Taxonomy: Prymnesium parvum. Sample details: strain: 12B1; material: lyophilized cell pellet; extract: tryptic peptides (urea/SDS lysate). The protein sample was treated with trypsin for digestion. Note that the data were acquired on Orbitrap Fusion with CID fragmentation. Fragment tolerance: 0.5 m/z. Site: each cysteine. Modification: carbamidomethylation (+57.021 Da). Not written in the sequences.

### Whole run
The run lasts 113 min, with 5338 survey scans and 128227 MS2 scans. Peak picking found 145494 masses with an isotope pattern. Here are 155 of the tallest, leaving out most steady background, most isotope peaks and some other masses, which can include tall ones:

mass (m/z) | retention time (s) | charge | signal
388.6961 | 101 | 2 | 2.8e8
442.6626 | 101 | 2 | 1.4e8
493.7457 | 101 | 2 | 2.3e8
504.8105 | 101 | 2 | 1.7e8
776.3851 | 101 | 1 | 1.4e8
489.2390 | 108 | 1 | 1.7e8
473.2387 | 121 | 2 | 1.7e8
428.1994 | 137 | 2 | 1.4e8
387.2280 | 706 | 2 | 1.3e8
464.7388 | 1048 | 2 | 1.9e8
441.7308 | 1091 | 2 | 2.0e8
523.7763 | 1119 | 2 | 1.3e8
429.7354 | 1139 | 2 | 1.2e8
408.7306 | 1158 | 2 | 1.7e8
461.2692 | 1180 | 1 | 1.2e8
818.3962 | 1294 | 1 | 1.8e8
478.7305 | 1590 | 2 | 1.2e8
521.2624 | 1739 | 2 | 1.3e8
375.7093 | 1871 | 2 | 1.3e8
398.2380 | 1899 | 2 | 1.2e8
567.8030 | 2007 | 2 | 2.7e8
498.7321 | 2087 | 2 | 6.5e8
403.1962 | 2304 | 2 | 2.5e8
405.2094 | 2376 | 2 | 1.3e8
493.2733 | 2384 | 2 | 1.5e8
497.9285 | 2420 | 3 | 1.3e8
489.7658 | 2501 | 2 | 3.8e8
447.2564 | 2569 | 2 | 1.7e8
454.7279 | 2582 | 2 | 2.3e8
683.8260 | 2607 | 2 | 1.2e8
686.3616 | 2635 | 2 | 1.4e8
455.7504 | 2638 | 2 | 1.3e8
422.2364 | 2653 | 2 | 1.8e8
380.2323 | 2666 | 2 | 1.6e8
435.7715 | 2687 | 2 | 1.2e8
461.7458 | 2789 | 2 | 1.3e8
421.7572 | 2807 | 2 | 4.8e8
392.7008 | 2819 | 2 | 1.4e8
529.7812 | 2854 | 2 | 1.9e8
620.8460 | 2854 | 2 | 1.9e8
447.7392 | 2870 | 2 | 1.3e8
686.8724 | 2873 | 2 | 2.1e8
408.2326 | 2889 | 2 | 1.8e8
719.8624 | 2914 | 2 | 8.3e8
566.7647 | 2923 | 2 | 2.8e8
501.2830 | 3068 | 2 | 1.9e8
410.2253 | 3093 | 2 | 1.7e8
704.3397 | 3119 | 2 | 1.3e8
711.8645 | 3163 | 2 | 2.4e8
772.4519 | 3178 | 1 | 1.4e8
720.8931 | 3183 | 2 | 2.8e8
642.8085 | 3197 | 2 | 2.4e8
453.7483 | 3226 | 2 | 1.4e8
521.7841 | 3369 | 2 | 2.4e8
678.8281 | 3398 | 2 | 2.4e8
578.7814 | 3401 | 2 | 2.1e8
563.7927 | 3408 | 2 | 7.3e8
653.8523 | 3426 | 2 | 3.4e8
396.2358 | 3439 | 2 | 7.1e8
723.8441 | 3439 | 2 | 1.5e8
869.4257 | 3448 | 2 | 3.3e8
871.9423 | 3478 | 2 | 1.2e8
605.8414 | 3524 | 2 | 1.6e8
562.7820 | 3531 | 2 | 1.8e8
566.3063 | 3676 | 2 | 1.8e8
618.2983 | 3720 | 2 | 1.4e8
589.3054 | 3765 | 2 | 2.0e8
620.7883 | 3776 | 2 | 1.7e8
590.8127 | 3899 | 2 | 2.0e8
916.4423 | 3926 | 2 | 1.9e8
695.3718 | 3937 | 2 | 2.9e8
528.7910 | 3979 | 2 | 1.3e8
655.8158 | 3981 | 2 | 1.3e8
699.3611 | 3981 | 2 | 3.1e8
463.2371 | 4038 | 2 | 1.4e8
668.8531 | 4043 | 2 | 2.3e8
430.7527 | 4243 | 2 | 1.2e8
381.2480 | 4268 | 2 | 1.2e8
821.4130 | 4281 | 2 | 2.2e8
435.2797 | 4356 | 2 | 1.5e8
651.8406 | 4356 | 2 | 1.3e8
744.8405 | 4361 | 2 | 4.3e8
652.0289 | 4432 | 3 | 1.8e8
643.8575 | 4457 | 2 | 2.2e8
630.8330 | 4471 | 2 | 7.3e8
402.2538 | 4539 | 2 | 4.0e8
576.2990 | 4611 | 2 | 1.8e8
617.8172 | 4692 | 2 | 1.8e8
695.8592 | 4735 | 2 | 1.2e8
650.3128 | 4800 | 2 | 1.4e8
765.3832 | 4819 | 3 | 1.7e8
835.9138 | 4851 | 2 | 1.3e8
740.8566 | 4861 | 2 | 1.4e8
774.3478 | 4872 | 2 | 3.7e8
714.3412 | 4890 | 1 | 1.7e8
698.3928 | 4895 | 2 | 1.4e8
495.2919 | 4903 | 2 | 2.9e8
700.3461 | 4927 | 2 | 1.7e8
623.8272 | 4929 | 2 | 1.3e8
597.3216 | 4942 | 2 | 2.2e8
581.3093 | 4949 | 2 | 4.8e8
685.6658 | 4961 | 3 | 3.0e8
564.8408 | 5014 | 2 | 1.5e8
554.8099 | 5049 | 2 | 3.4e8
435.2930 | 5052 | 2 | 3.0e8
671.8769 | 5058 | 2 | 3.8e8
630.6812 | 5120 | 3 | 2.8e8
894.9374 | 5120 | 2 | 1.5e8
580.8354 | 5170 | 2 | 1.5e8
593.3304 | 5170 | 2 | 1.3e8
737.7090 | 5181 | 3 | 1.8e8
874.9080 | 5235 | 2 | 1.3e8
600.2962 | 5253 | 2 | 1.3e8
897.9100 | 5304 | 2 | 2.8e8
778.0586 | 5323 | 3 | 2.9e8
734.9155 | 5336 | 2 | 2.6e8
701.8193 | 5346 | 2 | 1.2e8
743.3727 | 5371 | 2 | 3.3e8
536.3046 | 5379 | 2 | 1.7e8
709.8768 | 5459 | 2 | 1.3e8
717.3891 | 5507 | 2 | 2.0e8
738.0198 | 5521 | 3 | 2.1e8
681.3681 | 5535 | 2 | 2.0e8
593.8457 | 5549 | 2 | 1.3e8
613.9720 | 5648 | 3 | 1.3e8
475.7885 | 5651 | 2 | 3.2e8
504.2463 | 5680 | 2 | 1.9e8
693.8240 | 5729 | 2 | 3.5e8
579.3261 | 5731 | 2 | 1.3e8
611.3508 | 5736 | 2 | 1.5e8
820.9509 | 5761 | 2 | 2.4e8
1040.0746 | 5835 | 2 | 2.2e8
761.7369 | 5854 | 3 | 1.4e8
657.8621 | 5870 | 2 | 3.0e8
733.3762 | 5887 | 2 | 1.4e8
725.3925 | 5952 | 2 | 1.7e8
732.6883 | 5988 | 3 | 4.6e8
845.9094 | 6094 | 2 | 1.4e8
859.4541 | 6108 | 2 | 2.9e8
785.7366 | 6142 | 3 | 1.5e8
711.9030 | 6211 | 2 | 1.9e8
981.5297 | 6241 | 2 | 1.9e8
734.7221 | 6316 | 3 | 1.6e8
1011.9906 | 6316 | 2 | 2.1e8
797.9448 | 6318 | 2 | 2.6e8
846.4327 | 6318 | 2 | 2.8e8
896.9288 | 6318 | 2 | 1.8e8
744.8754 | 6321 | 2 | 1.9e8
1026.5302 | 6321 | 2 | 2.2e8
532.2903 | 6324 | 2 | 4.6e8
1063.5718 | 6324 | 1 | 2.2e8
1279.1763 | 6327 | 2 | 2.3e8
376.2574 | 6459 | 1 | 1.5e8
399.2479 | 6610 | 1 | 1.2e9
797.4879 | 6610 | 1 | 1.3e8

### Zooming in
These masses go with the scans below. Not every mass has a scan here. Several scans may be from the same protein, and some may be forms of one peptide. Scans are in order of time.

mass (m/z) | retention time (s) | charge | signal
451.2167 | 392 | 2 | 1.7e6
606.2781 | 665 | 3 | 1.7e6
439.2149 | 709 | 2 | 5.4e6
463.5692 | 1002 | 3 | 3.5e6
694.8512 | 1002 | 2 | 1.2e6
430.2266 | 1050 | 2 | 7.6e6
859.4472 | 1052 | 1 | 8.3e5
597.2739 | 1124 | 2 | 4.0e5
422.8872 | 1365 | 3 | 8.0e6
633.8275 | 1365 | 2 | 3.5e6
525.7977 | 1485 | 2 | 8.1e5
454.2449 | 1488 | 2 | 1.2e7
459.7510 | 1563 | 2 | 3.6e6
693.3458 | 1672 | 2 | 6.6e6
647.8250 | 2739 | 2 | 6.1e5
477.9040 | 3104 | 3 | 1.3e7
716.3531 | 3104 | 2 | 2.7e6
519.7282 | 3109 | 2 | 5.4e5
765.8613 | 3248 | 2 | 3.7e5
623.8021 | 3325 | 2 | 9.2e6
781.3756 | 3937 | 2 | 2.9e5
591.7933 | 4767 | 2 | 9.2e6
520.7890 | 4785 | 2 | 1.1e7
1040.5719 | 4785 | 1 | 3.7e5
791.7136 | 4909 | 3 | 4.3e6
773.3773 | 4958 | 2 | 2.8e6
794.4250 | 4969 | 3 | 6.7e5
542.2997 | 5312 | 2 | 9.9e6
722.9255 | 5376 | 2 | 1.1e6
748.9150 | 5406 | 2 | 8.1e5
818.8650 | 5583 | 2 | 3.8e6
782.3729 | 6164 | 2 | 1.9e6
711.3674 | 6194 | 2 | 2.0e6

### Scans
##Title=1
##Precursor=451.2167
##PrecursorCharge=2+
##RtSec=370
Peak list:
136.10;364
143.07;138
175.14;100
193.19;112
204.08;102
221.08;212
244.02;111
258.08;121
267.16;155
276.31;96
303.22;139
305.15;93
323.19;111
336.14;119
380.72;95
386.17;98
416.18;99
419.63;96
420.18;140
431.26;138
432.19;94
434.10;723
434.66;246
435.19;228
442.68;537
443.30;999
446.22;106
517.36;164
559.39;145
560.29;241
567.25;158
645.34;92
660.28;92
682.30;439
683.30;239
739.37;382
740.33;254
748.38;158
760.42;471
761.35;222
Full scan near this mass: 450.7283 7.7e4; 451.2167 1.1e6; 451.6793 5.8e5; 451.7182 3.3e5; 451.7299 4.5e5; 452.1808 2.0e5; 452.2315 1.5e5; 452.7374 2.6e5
What each peak is: y1 at 175.14, y2 at 303.22, y3 at 431.26, y4 at 559.39, p-18^2 at 442.68
Candidate: GPGMQQQR - fairly confident, 90%
From: Polyadenylate-binding protein (AB1Y20_007523, A0AB34IY51)

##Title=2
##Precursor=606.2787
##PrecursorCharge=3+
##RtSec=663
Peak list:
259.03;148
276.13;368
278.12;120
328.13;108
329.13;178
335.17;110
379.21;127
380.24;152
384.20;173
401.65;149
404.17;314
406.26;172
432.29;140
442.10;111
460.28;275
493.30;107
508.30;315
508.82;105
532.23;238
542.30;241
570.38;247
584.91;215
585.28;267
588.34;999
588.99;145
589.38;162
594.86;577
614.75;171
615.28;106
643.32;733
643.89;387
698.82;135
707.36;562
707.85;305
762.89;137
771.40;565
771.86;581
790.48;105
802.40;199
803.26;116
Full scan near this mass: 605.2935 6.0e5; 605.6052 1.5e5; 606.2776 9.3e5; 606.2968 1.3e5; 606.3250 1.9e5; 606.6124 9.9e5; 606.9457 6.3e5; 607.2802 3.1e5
What each peak is: y8 at 790.48, y10^2 at 508.30, y12^2 at 614.75, y13^2 at 643.32, y14^2 at 707.36, y15^2 at 771.86, b2 at 276.13, b3 at 404.17, b4 at 532.23, b7 at 802.40, b7^2 at 401.65, b7 13C at 803.26
Candidate: M[+15.9949]QQQGGRPQGGQGNMAR - fairly confident, 90%
From: Polyadenylate-binding protein (AB1Y20_007523, A0AB34IY51)

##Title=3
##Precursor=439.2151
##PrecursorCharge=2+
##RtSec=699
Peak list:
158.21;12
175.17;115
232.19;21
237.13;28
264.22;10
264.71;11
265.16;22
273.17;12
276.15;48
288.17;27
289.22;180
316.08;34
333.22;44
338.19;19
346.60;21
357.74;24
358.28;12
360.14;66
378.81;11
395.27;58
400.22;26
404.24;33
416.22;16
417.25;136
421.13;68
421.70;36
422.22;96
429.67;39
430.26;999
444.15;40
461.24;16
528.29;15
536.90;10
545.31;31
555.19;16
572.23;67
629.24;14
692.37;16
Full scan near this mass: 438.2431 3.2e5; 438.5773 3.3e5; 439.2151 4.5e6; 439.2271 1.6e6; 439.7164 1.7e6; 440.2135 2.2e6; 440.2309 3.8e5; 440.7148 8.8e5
What each peak is: y1 at 175.17, y2 at 232.19, y3 at 289.22, y4 at 417.25, y5 at 545.31, b3 at 333.22, b4 at 461.24, y4-17 at 400.22, b3-17 at 316.08, b4-17 at 444.15, b5-17 at 572.23, p-18^2 at 430.26
Candidate: QGFQQGGR - confident, 99%
From: Polyadenylate-binding protein (AB1Y20_007523, A0AB34IY51)

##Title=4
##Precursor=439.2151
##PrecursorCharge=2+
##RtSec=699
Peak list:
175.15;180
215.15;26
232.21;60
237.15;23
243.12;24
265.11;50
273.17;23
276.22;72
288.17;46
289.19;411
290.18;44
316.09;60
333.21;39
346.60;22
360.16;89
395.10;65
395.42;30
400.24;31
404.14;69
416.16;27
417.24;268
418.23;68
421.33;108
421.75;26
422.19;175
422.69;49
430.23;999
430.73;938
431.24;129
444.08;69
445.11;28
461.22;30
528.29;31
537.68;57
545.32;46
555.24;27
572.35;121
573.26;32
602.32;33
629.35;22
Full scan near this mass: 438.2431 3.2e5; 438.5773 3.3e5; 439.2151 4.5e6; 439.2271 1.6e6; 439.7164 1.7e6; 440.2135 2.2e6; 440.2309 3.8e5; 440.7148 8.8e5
Same precursor as scan 3 and at about the same time. Recurring here: scan 3's b3, b4, y1, y2, y3, y4 and y5.
What each peak is: y1 at 175.15, y2 at 232.21, y3 at 289.19, y4 at 417.24, y5 at 545.32, b3 at 333.21, b4 at 461.22, y2-17 at 215.15, y4-17 at 400.24, y5-17 at 528.29, b3-17 at 316.09, b5-17 at 572.35, b6-17 at 629.35, p-18^2 at 430.23, y4 13C at 418.23, b5-17 13C at 573.26
Candidate: QGFQQGGR - confident, 99%
From: Polyadenylate-binding protein (AB1Y20_007523, A0AB34IY51)

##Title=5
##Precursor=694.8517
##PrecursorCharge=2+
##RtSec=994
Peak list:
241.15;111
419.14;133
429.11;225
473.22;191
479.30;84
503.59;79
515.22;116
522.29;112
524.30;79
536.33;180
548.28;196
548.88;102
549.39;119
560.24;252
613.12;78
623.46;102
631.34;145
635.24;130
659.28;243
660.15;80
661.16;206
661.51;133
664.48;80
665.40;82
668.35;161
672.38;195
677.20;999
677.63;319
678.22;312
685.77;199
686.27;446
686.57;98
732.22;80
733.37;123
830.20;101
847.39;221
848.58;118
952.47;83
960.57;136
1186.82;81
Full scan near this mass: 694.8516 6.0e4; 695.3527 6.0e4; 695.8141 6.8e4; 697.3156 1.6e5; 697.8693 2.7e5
What each peak is: y4 at 419.14, y5 at 548.28, y7 at 733.37, y8 at 847.39, y9 at 960.57, b4 at 429.11, b5-18 at 524.30, b9-18 at 952.47, b10^2 or y10-18^2 at 536.33, y6-17 or y12^2 at 659.28, p-18^2 at 686.27, y8 13C at 848.58
Candidate: AVEELNGKETNGK - confident, 99%
From: Polyadenylate-binding protein (AB1Y20_007523, A0AB34IY51)

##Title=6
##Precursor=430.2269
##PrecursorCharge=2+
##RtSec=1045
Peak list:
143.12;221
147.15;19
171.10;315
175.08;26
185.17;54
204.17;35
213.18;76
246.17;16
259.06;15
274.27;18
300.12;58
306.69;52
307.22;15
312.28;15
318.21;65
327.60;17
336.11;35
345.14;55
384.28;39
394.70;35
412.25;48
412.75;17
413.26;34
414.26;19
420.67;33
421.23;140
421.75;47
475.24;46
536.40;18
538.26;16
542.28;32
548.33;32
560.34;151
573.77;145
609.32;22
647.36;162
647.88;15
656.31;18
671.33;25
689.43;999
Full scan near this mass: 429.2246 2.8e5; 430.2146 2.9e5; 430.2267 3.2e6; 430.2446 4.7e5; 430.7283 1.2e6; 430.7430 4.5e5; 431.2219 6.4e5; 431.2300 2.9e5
What each peak is: y1 at 147.15, y2 at 204.17, y3 at 318.21, y5 at 560.34, y6 at 689.43, y7^2 at 394.70, b2 at 171.10, b6 at 656.31, y6-18 at 671.33, b4-17 at 412.25, a2 at 143.12, p-18^2 at 421.23
Candidate: AVEELNGK - confident, 99%
From: Polyadenylate-binding protein (AB1Y20_007523, A0AB34IY51)

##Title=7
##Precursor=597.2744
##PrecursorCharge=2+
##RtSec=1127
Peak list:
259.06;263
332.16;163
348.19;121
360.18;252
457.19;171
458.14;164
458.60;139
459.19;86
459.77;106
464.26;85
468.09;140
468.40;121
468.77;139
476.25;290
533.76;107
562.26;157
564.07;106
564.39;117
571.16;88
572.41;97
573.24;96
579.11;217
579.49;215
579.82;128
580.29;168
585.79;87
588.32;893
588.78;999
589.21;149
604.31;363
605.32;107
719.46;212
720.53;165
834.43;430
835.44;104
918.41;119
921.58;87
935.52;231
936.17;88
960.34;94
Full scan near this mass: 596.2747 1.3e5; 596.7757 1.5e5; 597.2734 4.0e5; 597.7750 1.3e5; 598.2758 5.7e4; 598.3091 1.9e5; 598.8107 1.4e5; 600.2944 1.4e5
What each peak is: y3 at 348.19, y4 at 476.25, y5 at 604.31, y6 at 719.46, y7 at 834.43, y8 at 935.52, y8^2 at 468.40, y9^2 at 533.76, b2 at 259.06, b3 at 360.18, b8 at 960.34, y8-17 at 918.41, b4-18 at 457.19, a3 at 332.16, a5 at 562.26, p-18^2 at 588.32, y5 13C at 605.32, y7 13C at 835.44
Candidate: [+27.9949]-VMTDDKQNSK - fairly confident, 85%; something unlisted - doubtful, 15%
From: Polyadenylate-binding protein (AB1Y20_007523, A0AB34IY51)

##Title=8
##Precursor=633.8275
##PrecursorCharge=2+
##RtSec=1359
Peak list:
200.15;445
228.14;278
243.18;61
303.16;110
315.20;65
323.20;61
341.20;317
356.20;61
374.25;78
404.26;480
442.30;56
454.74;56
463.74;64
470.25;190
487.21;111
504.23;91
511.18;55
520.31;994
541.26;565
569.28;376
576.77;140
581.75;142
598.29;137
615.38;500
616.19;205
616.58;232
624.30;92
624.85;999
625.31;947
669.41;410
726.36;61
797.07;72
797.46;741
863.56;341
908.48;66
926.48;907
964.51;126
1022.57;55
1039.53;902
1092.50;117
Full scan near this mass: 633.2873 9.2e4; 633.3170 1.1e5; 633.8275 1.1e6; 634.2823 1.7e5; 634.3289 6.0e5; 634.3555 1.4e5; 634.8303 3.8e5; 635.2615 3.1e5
What each peak is: y2 at 303.16, y3 at 404.26, y4 at 541.26, y5 at 669.41, y6 at 797.46, y7 at 926.48, y7^2 at 463.74, y8 at 1039.53, y8^2 at 520.31, y9^2 at 576.77, b2 at 228.14, b3 at 341.20, b4 at 470.25, b5 at 598.29, b6 at 726.36, b7 at 863.56, b8 at 964.51, b9 at 1092.50, y7-18 at 908.48, y7-18^2 at 454.74, y8-17 at 1022.57, y8-18^2 at 511.18, b3-18 at 323.20, a2 at 200.15, a4 at 442.30, p-18^2 at 624.85
Candidate: NILEQQHTQR - confident, 99%
From: Polyadenylate-binding protein (AB1Y20_007523, A0AB34IY51)

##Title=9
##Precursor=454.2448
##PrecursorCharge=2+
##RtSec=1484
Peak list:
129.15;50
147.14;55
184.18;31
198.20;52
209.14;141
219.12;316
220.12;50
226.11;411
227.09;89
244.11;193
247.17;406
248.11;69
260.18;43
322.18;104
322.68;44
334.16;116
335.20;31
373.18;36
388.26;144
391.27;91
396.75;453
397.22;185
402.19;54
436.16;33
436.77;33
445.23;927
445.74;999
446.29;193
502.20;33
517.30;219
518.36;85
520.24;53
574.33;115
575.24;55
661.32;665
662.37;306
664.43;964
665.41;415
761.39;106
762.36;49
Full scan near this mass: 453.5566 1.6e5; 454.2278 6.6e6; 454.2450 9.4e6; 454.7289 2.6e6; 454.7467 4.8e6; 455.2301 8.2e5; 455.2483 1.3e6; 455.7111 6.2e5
What each peak is: y1 at 147.14, y2 at 260.18, y3 at 388.26, y4 at 517.30, y5 at 664.43, y6^2 at 396.75, b2 at 244.11, b3 at 391.27, b4 at 520.24, b6 at 761.39, y1-18 at 129.15, b2-18 at 226.11, b3-18 at 373.18, b4-18 at 502.20, p-18^2 at 445.74, y4 13C at 518.36, y5 13C at 665.41, b6 13C at 762.36
Candidate: DKFEQLK - confident, 99%
From: Polyadenylate-binding protein (AB1Y20_007523, A0AB34IY51)

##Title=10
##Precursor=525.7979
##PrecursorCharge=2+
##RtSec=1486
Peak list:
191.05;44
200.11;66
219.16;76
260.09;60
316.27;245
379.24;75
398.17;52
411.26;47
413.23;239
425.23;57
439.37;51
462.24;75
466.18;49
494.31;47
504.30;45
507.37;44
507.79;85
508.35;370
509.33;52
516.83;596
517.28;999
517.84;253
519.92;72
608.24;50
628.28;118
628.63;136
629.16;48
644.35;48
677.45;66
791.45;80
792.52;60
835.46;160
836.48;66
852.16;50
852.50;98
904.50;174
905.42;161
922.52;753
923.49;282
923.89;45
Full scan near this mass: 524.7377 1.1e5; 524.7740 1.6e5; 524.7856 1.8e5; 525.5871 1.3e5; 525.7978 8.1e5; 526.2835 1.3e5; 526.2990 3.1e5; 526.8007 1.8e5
What each peak is: y2 at 260.09, y6 at 677.45, y8 at 835.46, y9 at 922.52, b7 at 644.35, b8 at 791.45, b9 at 904.50, b5-18 at 413.23, p-18^2 at 516.83, y8 13C at 836.48, y9 13C at 923.49
Candidate: KSGTGNVFIK - confident, 99%
From: Polyadenylate-binding protein (AB1Y20_007523, A0AB34IY51)

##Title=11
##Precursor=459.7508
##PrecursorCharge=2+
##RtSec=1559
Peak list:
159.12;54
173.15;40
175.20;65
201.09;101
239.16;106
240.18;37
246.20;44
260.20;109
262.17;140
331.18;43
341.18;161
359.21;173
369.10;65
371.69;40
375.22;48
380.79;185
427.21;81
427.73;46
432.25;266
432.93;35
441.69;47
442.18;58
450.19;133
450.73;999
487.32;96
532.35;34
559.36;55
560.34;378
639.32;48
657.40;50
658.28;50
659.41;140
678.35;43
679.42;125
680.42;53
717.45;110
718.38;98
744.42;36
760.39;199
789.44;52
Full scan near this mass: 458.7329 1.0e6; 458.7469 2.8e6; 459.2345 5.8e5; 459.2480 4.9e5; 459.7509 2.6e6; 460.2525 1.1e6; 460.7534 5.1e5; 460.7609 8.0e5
What each peak is: y1 at 175.20, y2 at 262.17, y3 at 375.22, y4 at 432.25, y5 at 560.34, y6 at 659.41, y7 at 760.39, y7^2 at 380.79, b2 at 159.12, b3 at 260.20, b4 at 359.21, b5 at 487.32, b7 at 657.40, b8 at 744.42, b4-18 at 341.18, b7-18 at 639.32, a4 at 331.18, p-18^2 at 450.73
Candidate: SATVQGLSR - confident, 99%
From: FAD-binding domain-containing protein (AB1Y20_002282, A0AB34J9Z0)

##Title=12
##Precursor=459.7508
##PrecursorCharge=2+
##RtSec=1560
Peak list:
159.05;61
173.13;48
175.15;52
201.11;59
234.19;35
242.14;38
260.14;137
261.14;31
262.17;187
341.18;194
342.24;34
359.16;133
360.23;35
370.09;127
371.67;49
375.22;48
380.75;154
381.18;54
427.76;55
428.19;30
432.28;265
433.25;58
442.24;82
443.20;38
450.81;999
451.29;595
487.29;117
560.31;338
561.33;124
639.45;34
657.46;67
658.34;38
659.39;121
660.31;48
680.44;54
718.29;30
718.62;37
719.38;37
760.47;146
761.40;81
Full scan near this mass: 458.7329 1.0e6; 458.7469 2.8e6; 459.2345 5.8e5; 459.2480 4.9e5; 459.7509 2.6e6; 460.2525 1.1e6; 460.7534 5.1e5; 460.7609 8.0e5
Same precursor as scan 11 and at about the same time. The peaks in common include that scan's y1, y2, y3, y4, y5, y6, y7 and y7^2.
What each peak is: y1 at 175.15, y2 at 262.17, y3 at 375.22, y4 at 432.28, y5 at 560.31, y6 at 659.39, y7 at 760.47, y7^2 at 380.75, b2 at 159.05, b3 at 260.14, b4 at 359.16, b5 at 487.29, b7 at 657.46, b3-18 at 242.14, b4-18 at 341.18, b7-18 at 639.45, p-18^2 at 450.81, b4 13C at 360.23, y4 13C at 433.25, y5 13C at 561.33, b7 13C at 658.34, y6 13C at 660.31, y7 13C at 761.40
Candidate: SATVQGLSR - confident, 99%
From: FAD-binding domain-containing protein (AB1Y20_002282, A0AB34J9Z0)

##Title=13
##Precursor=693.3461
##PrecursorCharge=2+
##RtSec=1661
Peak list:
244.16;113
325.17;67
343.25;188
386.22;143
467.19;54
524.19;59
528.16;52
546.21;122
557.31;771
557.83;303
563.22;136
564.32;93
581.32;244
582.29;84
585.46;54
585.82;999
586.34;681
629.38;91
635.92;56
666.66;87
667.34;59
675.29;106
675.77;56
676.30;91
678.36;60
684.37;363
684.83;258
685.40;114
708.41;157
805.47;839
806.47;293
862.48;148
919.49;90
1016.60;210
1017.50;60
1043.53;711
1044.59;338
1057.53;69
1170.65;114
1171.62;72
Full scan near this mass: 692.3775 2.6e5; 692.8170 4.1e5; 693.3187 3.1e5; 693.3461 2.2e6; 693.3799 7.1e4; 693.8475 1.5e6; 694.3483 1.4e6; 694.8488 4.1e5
What each peak is: y4 at 386.22, y7 at 708.41, y8 at 805.47, y9 at 862.48, y10 at 919.49, y11 at 1016.60, y12^2 at 557.31, y13 at 1170.65, y13^2 at 585.82, b5 at 467.19, b6 at 524.19, b7 at 581.32, b8 at 678.36, b12 at 1057.53, b7-18 at 563.22, p-18^2 at 684.37, b7 13C at 582.29, y8 13C at 806.47, y11 13C at 1017.50, y13 13C at 1171.62
Candidate: SQGPPGGPPPQGGPR - confident, 99%
From: Polyadenylate-binding protein (AB1Y20_007523, A0AB34IY51)

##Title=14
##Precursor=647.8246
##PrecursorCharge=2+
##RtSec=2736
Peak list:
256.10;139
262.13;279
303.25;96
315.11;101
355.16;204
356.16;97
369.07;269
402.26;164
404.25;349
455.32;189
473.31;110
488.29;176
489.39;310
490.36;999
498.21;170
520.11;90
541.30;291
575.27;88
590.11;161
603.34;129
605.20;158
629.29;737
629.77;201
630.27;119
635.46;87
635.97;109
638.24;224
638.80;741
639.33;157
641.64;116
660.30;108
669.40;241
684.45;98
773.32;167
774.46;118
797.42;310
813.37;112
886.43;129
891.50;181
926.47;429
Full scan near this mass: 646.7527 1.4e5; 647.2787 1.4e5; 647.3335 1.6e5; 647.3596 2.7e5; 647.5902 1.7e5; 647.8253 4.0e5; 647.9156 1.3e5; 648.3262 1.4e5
Compared with scan 8, this peptide measures about 27.99 Da heavier. Recurring here: that scan's y2, y3, y4, y5, y6 and y7. Moved by the same mass: scan 8's b2 to 256.10, b4 to 498.21, b7 to 891.50.
What each peak is: y2 at 303.25, y3 at 404.25, y4 at 541.30, y5 at 669.40, y6 at 797.42, y7 at 926.47, b2 at 256.10, b4 at 498.21, b7 at 891.50, p-18^2 at 638.80
Candidate: [+27.9949]-NILEQQHTQR - fairly confident, 85%; something unlisted - doubtful, 15%
From: Polyadenylate-binding protein (AB1Y20_007523, A0AB34IY51)

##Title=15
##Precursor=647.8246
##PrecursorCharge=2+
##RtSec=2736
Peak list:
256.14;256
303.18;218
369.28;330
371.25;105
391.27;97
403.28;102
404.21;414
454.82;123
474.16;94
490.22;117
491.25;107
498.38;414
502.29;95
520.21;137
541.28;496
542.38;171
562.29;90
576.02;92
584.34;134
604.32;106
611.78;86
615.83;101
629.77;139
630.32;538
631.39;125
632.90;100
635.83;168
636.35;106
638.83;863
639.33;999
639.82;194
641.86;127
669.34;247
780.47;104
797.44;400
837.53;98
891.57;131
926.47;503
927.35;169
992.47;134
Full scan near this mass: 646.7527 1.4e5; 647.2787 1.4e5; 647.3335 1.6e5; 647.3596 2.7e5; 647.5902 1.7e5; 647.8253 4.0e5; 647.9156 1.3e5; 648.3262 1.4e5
Same precursor as scan 14 and at about the same time. Shared peaks include scan 14's b4, b7, y2, y3, y4, y5, y6 and y7.
What each peak is: y2 at 303.18, y3 at 404.21, y4 at 541.28, y5 at 669.34, y6 at 797.44, y7 at 926.47, y8^2 at 520.21, b2 at 256.14, b3 at 369.28, b4 at 498.38, b7 at 891.57, b8 at 992.47, p-18^2 at 638.83, y4 13C at 542.38, y7 13C at 927.35
Candidate: [+27.9949]-NILEQQHTQR - fairly confident, 85%; something unlisted - doubtful, 15%
From: Polyadenylate-binding protein (AB1Y20_007523, A0AB34IY51)

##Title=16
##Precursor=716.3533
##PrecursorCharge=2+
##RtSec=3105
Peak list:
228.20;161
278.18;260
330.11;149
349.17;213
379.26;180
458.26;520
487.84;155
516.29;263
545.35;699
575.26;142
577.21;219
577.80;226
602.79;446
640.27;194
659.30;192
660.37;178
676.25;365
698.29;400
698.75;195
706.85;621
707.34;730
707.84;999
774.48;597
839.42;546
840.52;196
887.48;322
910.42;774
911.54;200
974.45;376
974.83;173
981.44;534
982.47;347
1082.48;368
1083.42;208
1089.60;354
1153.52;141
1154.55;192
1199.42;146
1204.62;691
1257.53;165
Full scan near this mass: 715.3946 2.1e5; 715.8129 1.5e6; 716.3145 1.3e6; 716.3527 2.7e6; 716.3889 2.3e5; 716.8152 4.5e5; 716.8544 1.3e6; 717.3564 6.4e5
What each peak is: y5 at 660.37, y6 at 774.48, y7 at 887.48, y8 at 974.45, y8^2 at 487.84, y9 at 1089.60, y10 at 1204.62, y10^2 at 602.79, y11^2 at 659.30, b2 at 228.20, b4 at 458.26, b11 at 1257.53, b6-18 at 640.27, y4 or b5 at 545.35, p-18^2 at 707.34
Candidate: NLDDSINDEKLR - confident, 99%
From: Polyadenylate-binding protein (AB1Y20_007523, A0AB34IY51)

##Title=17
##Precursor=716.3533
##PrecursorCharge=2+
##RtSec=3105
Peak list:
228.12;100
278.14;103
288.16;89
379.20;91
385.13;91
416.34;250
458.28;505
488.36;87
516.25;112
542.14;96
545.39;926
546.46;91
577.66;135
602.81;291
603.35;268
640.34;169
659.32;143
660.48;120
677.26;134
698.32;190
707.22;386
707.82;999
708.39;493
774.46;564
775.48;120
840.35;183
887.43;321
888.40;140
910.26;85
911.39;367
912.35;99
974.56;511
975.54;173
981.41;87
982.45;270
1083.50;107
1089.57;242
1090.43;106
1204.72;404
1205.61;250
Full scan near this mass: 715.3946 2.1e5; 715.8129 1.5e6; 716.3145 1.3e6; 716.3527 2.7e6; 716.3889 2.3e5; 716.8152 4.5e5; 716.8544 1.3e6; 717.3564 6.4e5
Same precursor as scan 16 and at about the same time. Shared peaks include scan 16's b2, b4, y6, y8, y9, y10, y10^2 and y11^2.
What each peak is: y2 at 288.16, y3 at 416.34, y4 at 545.39, y6 at 774.46, y8 at 974.56, y9 at 1089.57, y10 at 1204.72, y10^2 at 602.81, y11^2 at 659.32, b2 at 228.12, b4 at 458.28, b6-18 at 640.34, b8 or y7 at 887.43, p-18^2 at 707.82, y4 13C at 546.46, y6 13C at 775.48, y8 13C at 975.54, y9 13C at 1090.43, y10 13C at 1205.61
Candidate: NLDDSINDEKLR - confident, 99%
From: Polyadenylate-binding protein (AB1Y20_007523, A0AB34IY51)

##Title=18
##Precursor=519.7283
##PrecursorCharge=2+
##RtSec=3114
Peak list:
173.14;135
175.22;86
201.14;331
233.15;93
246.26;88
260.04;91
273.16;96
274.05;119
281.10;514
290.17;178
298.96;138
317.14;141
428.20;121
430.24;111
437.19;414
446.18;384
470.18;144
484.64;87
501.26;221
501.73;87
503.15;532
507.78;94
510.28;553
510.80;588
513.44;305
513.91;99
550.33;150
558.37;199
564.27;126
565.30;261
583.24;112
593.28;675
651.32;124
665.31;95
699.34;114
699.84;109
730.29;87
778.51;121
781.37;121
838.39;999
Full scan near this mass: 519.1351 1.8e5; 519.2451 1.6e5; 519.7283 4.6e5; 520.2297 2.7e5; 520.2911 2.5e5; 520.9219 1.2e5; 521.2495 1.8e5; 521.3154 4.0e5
What each peak is: y5 at 593.28, y7 at 781.37, y8 at 838.39, b2 at 201.14, b5 at 446.18, b5-18 at 428.20, a2 at 173.14, p-18^2 at 510.80
Candidate: AEGGMPDFSK - fairly confident, 90%
From: STI1 domain-containing protein (AB1Y20_018461, A0AB34JSD3)

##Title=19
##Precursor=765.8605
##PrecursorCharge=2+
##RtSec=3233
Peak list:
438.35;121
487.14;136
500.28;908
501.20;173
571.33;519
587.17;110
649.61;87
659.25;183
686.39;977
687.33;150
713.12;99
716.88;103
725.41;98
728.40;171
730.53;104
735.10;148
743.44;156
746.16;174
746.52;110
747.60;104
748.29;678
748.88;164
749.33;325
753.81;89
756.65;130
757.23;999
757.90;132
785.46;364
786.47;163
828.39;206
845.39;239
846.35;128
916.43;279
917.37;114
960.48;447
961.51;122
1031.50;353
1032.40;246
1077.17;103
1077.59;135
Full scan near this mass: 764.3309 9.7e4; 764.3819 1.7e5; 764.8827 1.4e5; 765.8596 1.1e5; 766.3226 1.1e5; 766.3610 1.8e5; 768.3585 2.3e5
What each peak is: y4 at 500.28, y5 at 571.33, y6 at 686.39, y7 at 785.46, y8 at 916.43, b5 at 487.14, b8 at 845.39, b9 at 960.48, b10 at 1031.50, b7-18 at 728.40, b8-17 at 828.39, p-18^2 at 757.23, y4 13C at 501.20, y6 13C at 687.33, y7 13C at 786.47, b8 13C at 846.35, y8 13C at 917.37, b9 13C at 961.51, b10 13C at 1032.40
Candidate: VSDGQQMVDAPEVR - confident, 99%
From: TIR domain-containing protein (AB1Y20_005630, A0AB34J4V3)

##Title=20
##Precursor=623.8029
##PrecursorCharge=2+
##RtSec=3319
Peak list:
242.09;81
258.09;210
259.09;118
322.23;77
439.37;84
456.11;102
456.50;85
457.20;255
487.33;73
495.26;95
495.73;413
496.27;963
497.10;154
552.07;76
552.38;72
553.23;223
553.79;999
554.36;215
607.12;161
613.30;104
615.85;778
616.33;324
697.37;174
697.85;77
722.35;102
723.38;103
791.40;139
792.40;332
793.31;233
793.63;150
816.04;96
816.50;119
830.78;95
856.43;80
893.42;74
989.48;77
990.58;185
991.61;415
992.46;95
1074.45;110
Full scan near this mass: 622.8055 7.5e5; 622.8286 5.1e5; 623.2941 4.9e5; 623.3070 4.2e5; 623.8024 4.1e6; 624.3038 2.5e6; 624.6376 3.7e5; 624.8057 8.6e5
What each peak is: -
Candidate: none found

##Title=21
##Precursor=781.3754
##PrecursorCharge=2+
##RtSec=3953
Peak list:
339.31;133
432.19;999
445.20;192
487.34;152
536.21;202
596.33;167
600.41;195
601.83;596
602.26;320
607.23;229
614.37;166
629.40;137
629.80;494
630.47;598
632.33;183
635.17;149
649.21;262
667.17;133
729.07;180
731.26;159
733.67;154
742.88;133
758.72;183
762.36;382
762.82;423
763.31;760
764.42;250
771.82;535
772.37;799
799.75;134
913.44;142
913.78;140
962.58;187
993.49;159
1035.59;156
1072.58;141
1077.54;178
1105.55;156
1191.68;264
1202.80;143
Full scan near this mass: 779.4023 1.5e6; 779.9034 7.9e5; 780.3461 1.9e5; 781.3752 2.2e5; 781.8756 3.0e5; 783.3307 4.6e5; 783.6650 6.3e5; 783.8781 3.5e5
What each peak is: y4 at 445.20, y6 at 649.21, y7 at 762.36, y9 at 962.58, y10 at 1077.54, y11 at 1191.68, y11^2 at 596.33, b6 at 600.41, b9 at 913.44, y6-17 at 632.33, p-18^2 at 772.37
Candidate: AGELNDAELGM[+15.9949]ANLK - fairly confident, 90%
From: STI1 domain-containing protein (AB1Y20_018461, A0AB34JSD3)

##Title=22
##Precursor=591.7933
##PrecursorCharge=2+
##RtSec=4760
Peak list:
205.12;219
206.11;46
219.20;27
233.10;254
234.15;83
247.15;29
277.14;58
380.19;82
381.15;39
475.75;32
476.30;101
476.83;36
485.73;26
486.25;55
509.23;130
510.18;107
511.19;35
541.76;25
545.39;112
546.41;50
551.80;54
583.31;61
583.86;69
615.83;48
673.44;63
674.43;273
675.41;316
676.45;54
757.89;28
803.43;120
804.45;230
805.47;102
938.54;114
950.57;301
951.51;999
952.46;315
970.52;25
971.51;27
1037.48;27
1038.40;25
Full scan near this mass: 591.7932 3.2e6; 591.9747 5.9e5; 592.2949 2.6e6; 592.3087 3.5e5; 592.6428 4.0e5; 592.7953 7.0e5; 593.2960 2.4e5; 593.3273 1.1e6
What each peak is: y6 at 674.43, y7 at 803.43, y8 at 950.57, y8^2 at 475.75, b2 at 233.10, b3 at 380.19, b4 at 509.23, a2 at 205.12
Candidate: TMFEPYGPIK - fairly confident, 90%
From: Polyadenylate-binding protein (AB1Y20_007523, A0AB34IY51)

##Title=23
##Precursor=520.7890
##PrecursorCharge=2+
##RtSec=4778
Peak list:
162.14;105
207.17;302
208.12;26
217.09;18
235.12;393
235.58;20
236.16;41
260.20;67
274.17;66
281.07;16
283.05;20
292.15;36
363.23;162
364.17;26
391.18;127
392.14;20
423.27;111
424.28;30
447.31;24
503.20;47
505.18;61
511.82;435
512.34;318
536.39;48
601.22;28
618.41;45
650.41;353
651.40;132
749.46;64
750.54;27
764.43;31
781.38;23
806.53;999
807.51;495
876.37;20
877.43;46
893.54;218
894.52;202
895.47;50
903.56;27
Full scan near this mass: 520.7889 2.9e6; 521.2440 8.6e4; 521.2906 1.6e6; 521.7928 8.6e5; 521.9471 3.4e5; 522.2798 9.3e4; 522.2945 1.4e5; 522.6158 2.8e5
What each peak is: y2 at 260.20, y3 at 423.27, y4 at 536.39, y5 at 650.41, y6 at 749.46, y7 at 806.53, y8 at 893.54, y8^2 at 447.31, b2 at 235.12, b3 at 292.15, b4 at 391.18, b5 at 505.18, b6 at 618.41, b7 at 781.38, b8 at 894.52, b2-18 at 217.09, b3-18 at 274.17, b6-17 at 601.22, b7-17 at 764.43, b8-17 at 877.43, a2 at 207.17, a4 at 363.23, p-18^2 at 511.82, b4 13C at 392.14, y3 13C at 424.28, y5 13C at 651.40, y6 13C at 750.54, y7 13C at 807.51, b8 13C at 895.47
Candidate: FSGVNLYIK - confident, 99%
From: Polyadenylate-binding protein (AB1Y20_007523, A0AB34IY51)

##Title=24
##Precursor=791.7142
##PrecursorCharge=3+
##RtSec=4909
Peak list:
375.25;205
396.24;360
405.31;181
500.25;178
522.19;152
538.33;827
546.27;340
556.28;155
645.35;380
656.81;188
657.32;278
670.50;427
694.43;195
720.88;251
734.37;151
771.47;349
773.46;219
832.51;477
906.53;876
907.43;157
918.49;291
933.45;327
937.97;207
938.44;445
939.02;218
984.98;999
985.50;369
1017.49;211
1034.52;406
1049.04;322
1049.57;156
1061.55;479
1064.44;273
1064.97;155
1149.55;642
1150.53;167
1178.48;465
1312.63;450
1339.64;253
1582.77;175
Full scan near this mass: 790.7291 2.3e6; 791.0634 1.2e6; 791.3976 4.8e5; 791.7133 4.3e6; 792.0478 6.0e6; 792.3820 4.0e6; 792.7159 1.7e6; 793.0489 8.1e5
What each peak is: y3 at 375.25, y4 at 538.33, y6 at 694.43, y7^2 at 396.24, y8 at 906.53, y9 at 1034.52, y10 at 1149.55, y11 at 1312.63, y11^2 at 656.81, y12^2 at 720.88, y13^2 at 771.47, y17^2 at 984.98, y18^2 at 1049.04, b3 at 405.31, b7 at 832.51, b8 at 933.45, b9 at 1061.55, b11 at 1339.64, b11^2 at 670.50, b12^2 at 734.37, b13 at 1582.77, b16^2 at 918.49, b18^2 at 1064.44, y7-18 at 773.46, y9-17 at 1017.49, y8 13C at 907.43, y10 13C at 1150.53
Candidate: LYKPSGWTQYDQDPGVYEVK - confident, 99%
From: PsbP C-terminal domain-containing protein (AB1Y20_004112, A0AB34J6J1)

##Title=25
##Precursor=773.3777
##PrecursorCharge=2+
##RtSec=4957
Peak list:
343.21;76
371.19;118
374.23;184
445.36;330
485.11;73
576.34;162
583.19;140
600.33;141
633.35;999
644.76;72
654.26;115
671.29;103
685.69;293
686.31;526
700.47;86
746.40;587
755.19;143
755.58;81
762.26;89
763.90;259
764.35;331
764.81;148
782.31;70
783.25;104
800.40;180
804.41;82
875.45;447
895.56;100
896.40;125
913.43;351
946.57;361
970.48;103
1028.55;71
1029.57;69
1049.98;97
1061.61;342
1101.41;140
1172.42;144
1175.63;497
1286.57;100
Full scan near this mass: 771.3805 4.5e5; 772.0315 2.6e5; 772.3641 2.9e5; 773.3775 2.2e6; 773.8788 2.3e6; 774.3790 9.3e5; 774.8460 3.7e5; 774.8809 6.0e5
Relative to scan 21, this peptide measures about 16.00 Da lighter. Shared peaks include scan 21's b6, b9 and y4. Moved by the same mass: scan 21's y6 to 633.35, y7 to 746.40, y9 to 946.57, y10 to 1061.61, y11 to 1175.63.
What each peak is: y3 at 374.23, y4 at 445.36, y5 at 576.34, y6 at 633.35, y7 at 746.40, y8 at 875.45, y9 at 946.57, y10 at 1061.61, y11 at 1175.63, y12^2 at 644.76, b4 at 371.19, b5 at 485.11, b6 at 600.33, b7 at 671.29, b8 at 800.40, b9 at 913.43, b10 at 970.48, b11 at 1101.41, b12 at 1172.42, b13 at 1286.57, y13-18^2 at 700.47, b6-17 at 583.19, b7-17 at 654.26, b8-18 at 782.31, b8-17 at 783.25, b9-17 at 896.40, a4 at 343.21, p-18^2 at 764.35
Candidate: AGELNDAELGMANLK - confident, 99%
From: STI1 domain-containing protein (AB1Y20_018461, A0AB34JSD3)

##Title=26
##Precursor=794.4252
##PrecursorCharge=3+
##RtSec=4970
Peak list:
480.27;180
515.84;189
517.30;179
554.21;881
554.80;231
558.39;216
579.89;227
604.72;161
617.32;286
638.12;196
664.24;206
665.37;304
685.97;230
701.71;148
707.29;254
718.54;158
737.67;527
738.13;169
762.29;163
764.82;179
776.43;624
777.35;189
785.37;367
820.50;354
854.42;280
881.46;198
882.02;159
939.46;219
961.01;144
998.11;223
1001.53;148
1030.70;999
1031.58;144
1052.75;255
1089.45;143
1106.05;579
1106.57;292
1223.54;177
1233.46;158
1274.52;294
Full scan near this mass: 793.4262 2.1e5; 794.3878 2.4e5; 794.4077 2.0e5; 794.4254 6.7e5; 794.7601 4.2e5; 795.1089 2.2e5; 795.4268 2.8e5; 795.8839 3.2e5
What each peak is: y5 at 558.39, y7 at 820.50, y9 at 1030.70, y10^2 at 579.89, y12^2 at 665.37, y18^2 at 998.11, y20^2 at 1106.05, b9 at 939.46, b12 at 1223.54, y9 13C at 1031.58
Candidate: AVSEMNGHLLGNKPLYVALAQR - fairly confident, 90%
From: Polyadenylate-binding protein (AB1Y20_007523, A0AB34IY51)

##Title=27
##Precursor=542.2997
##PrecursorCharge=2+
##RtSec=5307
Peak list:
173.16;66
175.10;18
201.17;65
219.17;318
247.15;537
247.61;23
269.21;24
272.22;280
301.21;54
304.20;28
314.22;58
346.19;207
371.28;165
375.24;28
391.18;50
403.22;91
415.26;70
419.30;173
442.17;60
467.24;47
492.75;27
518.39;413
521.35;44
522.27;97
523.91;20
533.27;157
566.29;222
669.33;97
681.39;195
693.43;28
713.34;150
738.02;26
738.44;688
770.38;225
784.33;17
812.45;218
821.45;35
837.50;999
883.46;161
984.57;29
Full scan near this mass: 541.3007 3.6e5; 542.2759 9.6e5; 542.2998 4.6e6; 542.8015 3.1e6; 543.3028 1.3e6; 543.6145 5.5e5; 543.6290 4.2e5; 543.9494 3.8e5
What each peak is: y1 at 175.10, y2 at 272.22, y3 at 371.28, y4 at 518.39, y5 at 681.39, y6 at 738.44, y7 at 837.50, y7^2 at 419.30, y8 at 984.57, y8^2 at 492.75, b2 at 247.15, b3 at 346.19, b4 at 403.22, b5 at 566.29, b6 at 713.34, b7 at 812.45, a2 at 219.17, a4 at 375.24, p-18^2 at 533.27
Candidate: VFVGYFVPR - confident, 99%
From: Polyadenylate-binding protein (AB1Y20_007523, A0AB34IY51)

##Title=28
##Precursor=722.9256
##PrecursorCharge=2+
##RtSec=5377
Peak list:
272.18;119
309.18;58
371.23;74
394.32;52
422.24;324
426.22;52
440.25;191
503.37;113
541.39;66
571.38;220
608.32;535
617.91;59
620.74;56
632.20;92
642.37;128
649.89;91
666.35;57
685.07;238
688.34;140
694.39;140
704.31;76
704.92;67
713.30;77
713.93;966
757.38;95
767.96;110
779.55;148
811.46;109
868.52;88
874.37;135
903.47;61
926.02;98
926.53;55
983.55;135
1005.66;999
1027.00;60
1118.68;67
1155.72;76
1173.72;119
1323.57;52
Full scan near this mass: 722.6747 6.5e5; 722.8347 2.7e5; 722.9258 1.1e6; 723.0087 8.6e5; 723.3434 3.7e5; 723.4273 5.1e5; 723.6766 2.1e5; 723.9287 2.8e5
What each peak is: y2 at 272.18, y3 at 371.23, y7 at 779.55, y9 at 1005.66, y9^2 at 503.37, y10 at 1118.68, y11^2 at 608.32, b5 at 440.25, b7 at 666.35, b12 at 1173.72, y12-18^2 at 649.89, b4-18 at 309.18, b5-18 at 422.24, b12-18 at 1155.72, p-18^2 at 713.93
Candidate: AGTPLPEPVVLVPR - fairly confident, 90%
From: methionine--tRNA ligase (AB1Y20_017684, A0AB34JMC9)

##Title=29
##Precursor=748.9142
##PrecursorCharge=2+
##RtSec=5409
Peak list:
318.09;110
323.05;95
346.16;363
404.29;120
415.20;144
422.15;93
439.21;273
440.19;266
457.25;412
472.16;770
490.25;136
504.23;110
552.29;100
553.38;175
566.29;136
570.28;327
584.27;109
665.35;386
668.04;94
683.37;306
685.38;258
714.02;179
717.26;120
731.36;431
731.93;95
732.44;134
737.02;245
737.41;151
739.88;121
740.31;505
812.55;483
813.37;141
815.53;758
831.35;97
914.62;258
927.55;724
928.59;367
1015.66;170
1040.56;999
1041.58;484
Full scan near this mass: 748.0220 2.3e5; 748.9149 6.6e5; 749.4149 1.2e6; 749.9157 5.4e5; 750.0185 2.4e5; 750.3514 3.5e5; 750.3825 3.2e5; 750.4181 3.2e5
What each peak is: y7 at 812.55, y8 at 927.55, y9 at 1040.56, b5 at 457.25, b6 at 570.28, b7 at 685.38, b5-18 at 439.21, b6-18 at 552.29, b6-17 at 553.38, p-18^2 at 740.31, y7 13C at 813.37, y8 13C at 928.59, y9 13C at 1041.58
Candidate: SVGNVIDPVQLVEK - tentative, 60%; something unlisted - tentative, 40%
From: methionine--tRNA ligase (AB1Y20_017684, A0AB34JMC9), if the peptide is right

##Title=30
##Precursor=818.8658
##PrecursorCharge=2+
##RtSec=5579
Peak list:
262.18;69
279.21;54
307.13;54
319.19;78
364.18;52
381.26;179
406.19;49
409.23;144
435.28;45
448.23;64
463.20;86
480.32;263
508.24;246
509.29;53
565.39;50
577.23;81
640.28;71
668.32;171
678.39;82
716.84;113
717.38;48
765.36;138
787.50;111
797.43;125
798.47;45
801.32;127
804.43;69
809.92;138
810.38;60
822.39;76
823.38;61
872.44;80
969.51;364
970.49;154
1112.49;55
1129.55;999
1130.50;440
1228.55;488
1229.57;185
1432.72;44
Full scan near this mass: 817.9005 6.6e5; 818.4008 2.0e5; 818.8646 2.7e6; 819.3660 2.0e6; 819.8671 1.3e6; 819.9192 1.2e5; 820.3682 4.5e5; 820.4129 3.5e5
What each peak is: y3 at 319.19, y4 at 448.23, y5 at 577.23, y6 at 678.39, y7 at 765.36, y8 at 822.39, y9 at 969.51, y10 at 1129.55, y10^2 at 565.39, y11 at 1228.55, y13 at 1432.72, y13^2 at 716.84, b3 at 262.18, b4 at 409.23, b5 at 508.24, b6 at 668.32, b8 at 872.44, y8-18 at 804.43, y10-17 at 1112.49, b7-18 at 797.43, a4 at 381.26, a5 at 480.32, a6 at 640.28, p-18^2 at 809.92, b5 13C at 509.29, b7-18 13C at 798.47, y9 13C at 970.49, y10 13C at 1130.50, y11 13C at 1229.57
Candidate: GFGFVCFGSTEEATK - confident, 99%
From: Polyadenylate-binding protein (AB1Y20_007523, A0AB34IY51)

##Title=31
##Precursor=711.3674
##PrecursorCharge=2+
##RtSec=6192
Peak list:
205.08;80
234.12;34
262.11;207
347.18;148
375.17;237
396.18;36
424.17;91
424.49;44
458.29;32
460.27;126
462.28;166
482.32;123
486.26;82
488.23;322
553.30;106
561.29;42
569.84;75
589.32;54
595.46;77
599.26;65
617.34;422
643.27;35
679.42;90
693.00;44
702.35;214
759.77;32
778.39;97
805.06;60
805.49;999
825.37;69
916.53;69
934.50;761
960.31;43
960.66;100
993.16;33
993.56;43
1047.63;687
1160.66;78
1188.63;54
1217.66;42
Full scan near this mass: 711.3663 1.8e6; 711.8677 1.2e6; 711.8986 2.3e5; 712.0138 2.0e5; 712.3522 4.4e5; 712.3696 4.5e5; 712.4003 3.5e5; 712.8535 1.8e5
What each peak is: y4 at 462.28, y5 at 561.29, y7 at 805.49, y8 at 934.50, y9 at 1047.63, y11 at 1217.66, b2 at 205.08, b3 at 262.11, b4 at 375.17, b5 at 488.23, b6 at 617.34, b9 at 960.66, b11 at 1188.63, y8-18 at 916.53, b6-18 at 599.26, a5 at 460.27, a6 at 589.32, y3 or a4 at 347.18, p-18^2 at 702.35
Candidate: M[+15.9949]GGLLEPFVDISK - confident, 99%
From: PsbP C-terminal domain-containing protein (AB1Y20_004112, A0AB34J6J1)

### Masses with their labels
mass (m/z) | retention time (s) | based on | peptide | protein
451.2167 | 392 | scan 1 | GPGMQQQR | Polyadenylate-binding protein (A0AB34IY51)
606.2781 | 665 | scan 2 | M[+15.9949]QQQGGRPQGGQGNMAR | Polyadenylate-binding protein (A0AB34IY51)
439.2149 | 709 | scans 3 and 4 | QGFQQGGR | Polyadenylate-binding protein (A0AB34IY51)
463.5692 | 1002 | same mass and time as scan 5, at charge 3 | AVEELNGKETNGK | Polyadenylate-binding protein (A0AB34IY51)
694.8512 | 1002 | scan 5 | AVEELNGKETNGK | Polyadenylate-binding protein (A0AB34IY51)
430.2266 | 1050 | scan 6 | AVEELNGK | Polyadenylate-binding protein (A0AB34IY51)
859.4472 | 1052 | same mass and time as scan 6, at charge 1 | AVEELNGK | Polyadenylate-binding protein (A0AB34IY51)
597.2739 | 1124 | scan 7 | [+27.9949]-VMTDDKQNSK | Polyadenylate-binding protein (A0AB34IY51)
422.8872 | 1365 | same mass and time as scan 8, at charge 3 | NILEQQHTQR | Polyadenylate-binding protein (A0AB34IY51)
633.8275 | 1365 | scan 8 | NILEQQHTQR | Polyadenylate-binding protein (A0AB34IY51)
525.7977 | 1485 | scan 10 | KSGTGNVFIK | Polyadenylate-binding protein (A0AB34IY51)
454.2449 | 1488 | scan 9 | DKFEQLK | Polyadenylate-binding protein (A0AB34IY51)
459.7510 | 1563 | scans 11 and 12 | SATVQGLSR | FAD-binding domain-containing protein (A0AB34J9Z0)
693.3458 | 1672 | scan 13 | SQGPPGGPPPQGGPR | Polyadenylate-binding protein (A0AB34IY51)
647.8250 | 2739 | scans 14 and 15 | [+27.9949]-NILEQQHTQR | Polyadenylate-binding protein (A0AB34IY51)
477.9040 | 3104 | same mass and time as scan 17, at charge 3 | NLDDSINDEKLR | Polyadenylate-binding protein (A0AB34IY51)
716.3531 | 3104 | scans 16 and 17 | NLDDSINDEKLR | Polyadenylate-binding protein (A0AB34IY51)
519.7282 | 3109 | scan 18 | AEGGMPDFSK | STI1 domain-containing protein (A0AB34JSD3)
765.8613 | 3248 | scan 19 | VSDGQQMVDAPEVR | TIR domain-containing protein (A0AB34J4V3)
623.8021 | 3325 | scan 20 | unassigned | -
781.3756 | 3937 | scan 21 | AGELNDAELGM[+15.9949]ANLK | STI1 domain-containing protein (A0AB34JSD3)
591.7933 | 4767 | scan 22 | TMFEPYGPIK | Polyadenylate-binding protein (A0AB34IY51)
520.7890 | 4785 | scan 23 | FSGVNLYIK | Polyadenylate-binding protein (A0AB34IY51)
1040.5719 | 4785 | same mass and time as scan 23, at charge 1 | FSGVNLYIK | Polyadenylate-binding protein (A0AB34IY51)
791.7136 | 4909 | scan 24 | LYKPSGWTQYDQDPGVYEVK | PsbP C-terminal domain-containing protein (A0AB34J6J1)
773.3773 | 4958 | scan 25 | AGELNDAELGMANLK | STI1 domain-containing protein (A0AB34JSD3)
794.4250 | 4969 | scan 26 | AVSEMNGHLLGNKPLYVALAQR | Polyadenylate-binding protein (A0AB34IY51)
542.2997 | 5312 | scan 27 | VFVGYFVPR | Polyadenylate-binding protein (A0AB34IY51)
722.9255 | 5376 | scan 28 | AGTPLPEPVVLVPR | methionine--tRNA ligase (A0AB34JMC9)
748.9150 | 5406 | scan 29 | SVGNVIDPVQLVEK (uncertain) | methionine--tRNA ligase (A0AB34JMC9), if the peptide is right
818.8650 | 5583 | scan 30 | GFGFVCFGSTEEATK | Polyadenylate-binding protein (A0AB34IY51)
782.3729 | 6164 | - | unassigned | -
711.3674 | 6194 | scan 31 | M[+15.9949]GGLLEPFVDISK | PsbP C-terminal domain-containing protein (A0AB34J6J1)

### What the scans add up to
- Scans 1, 2, 3, 4, 5, 6, 7, 8, 9, 10, 13, 14, 15, 16, 17, 22, 23, 26, 27 and 30: 16 peptides of Polyadenylate-binding protein (AB1Y20_007523, A0AB34IY51). These scans cover residues 92-101, 166-174, 207-216, 245-257, 276-282, 289-309, 323-369, 375-384, 461-477 and 483-513 of its 631 residues.
- Scans 18, 21 and 25: 2 peptides of STI1 domain-containing protein (AB1Y20_018461, A0AB34JSD3). These scans cover residues 162-176 and 223-232 of its 271 residues.
- Scans 24 and 31: 2 peptides of PsbP C-terminal domain-containing protein (AB1Y20_004112, A0AB34J6J1). These scans cover residues 70-82 and 86-105 of its 217 residues.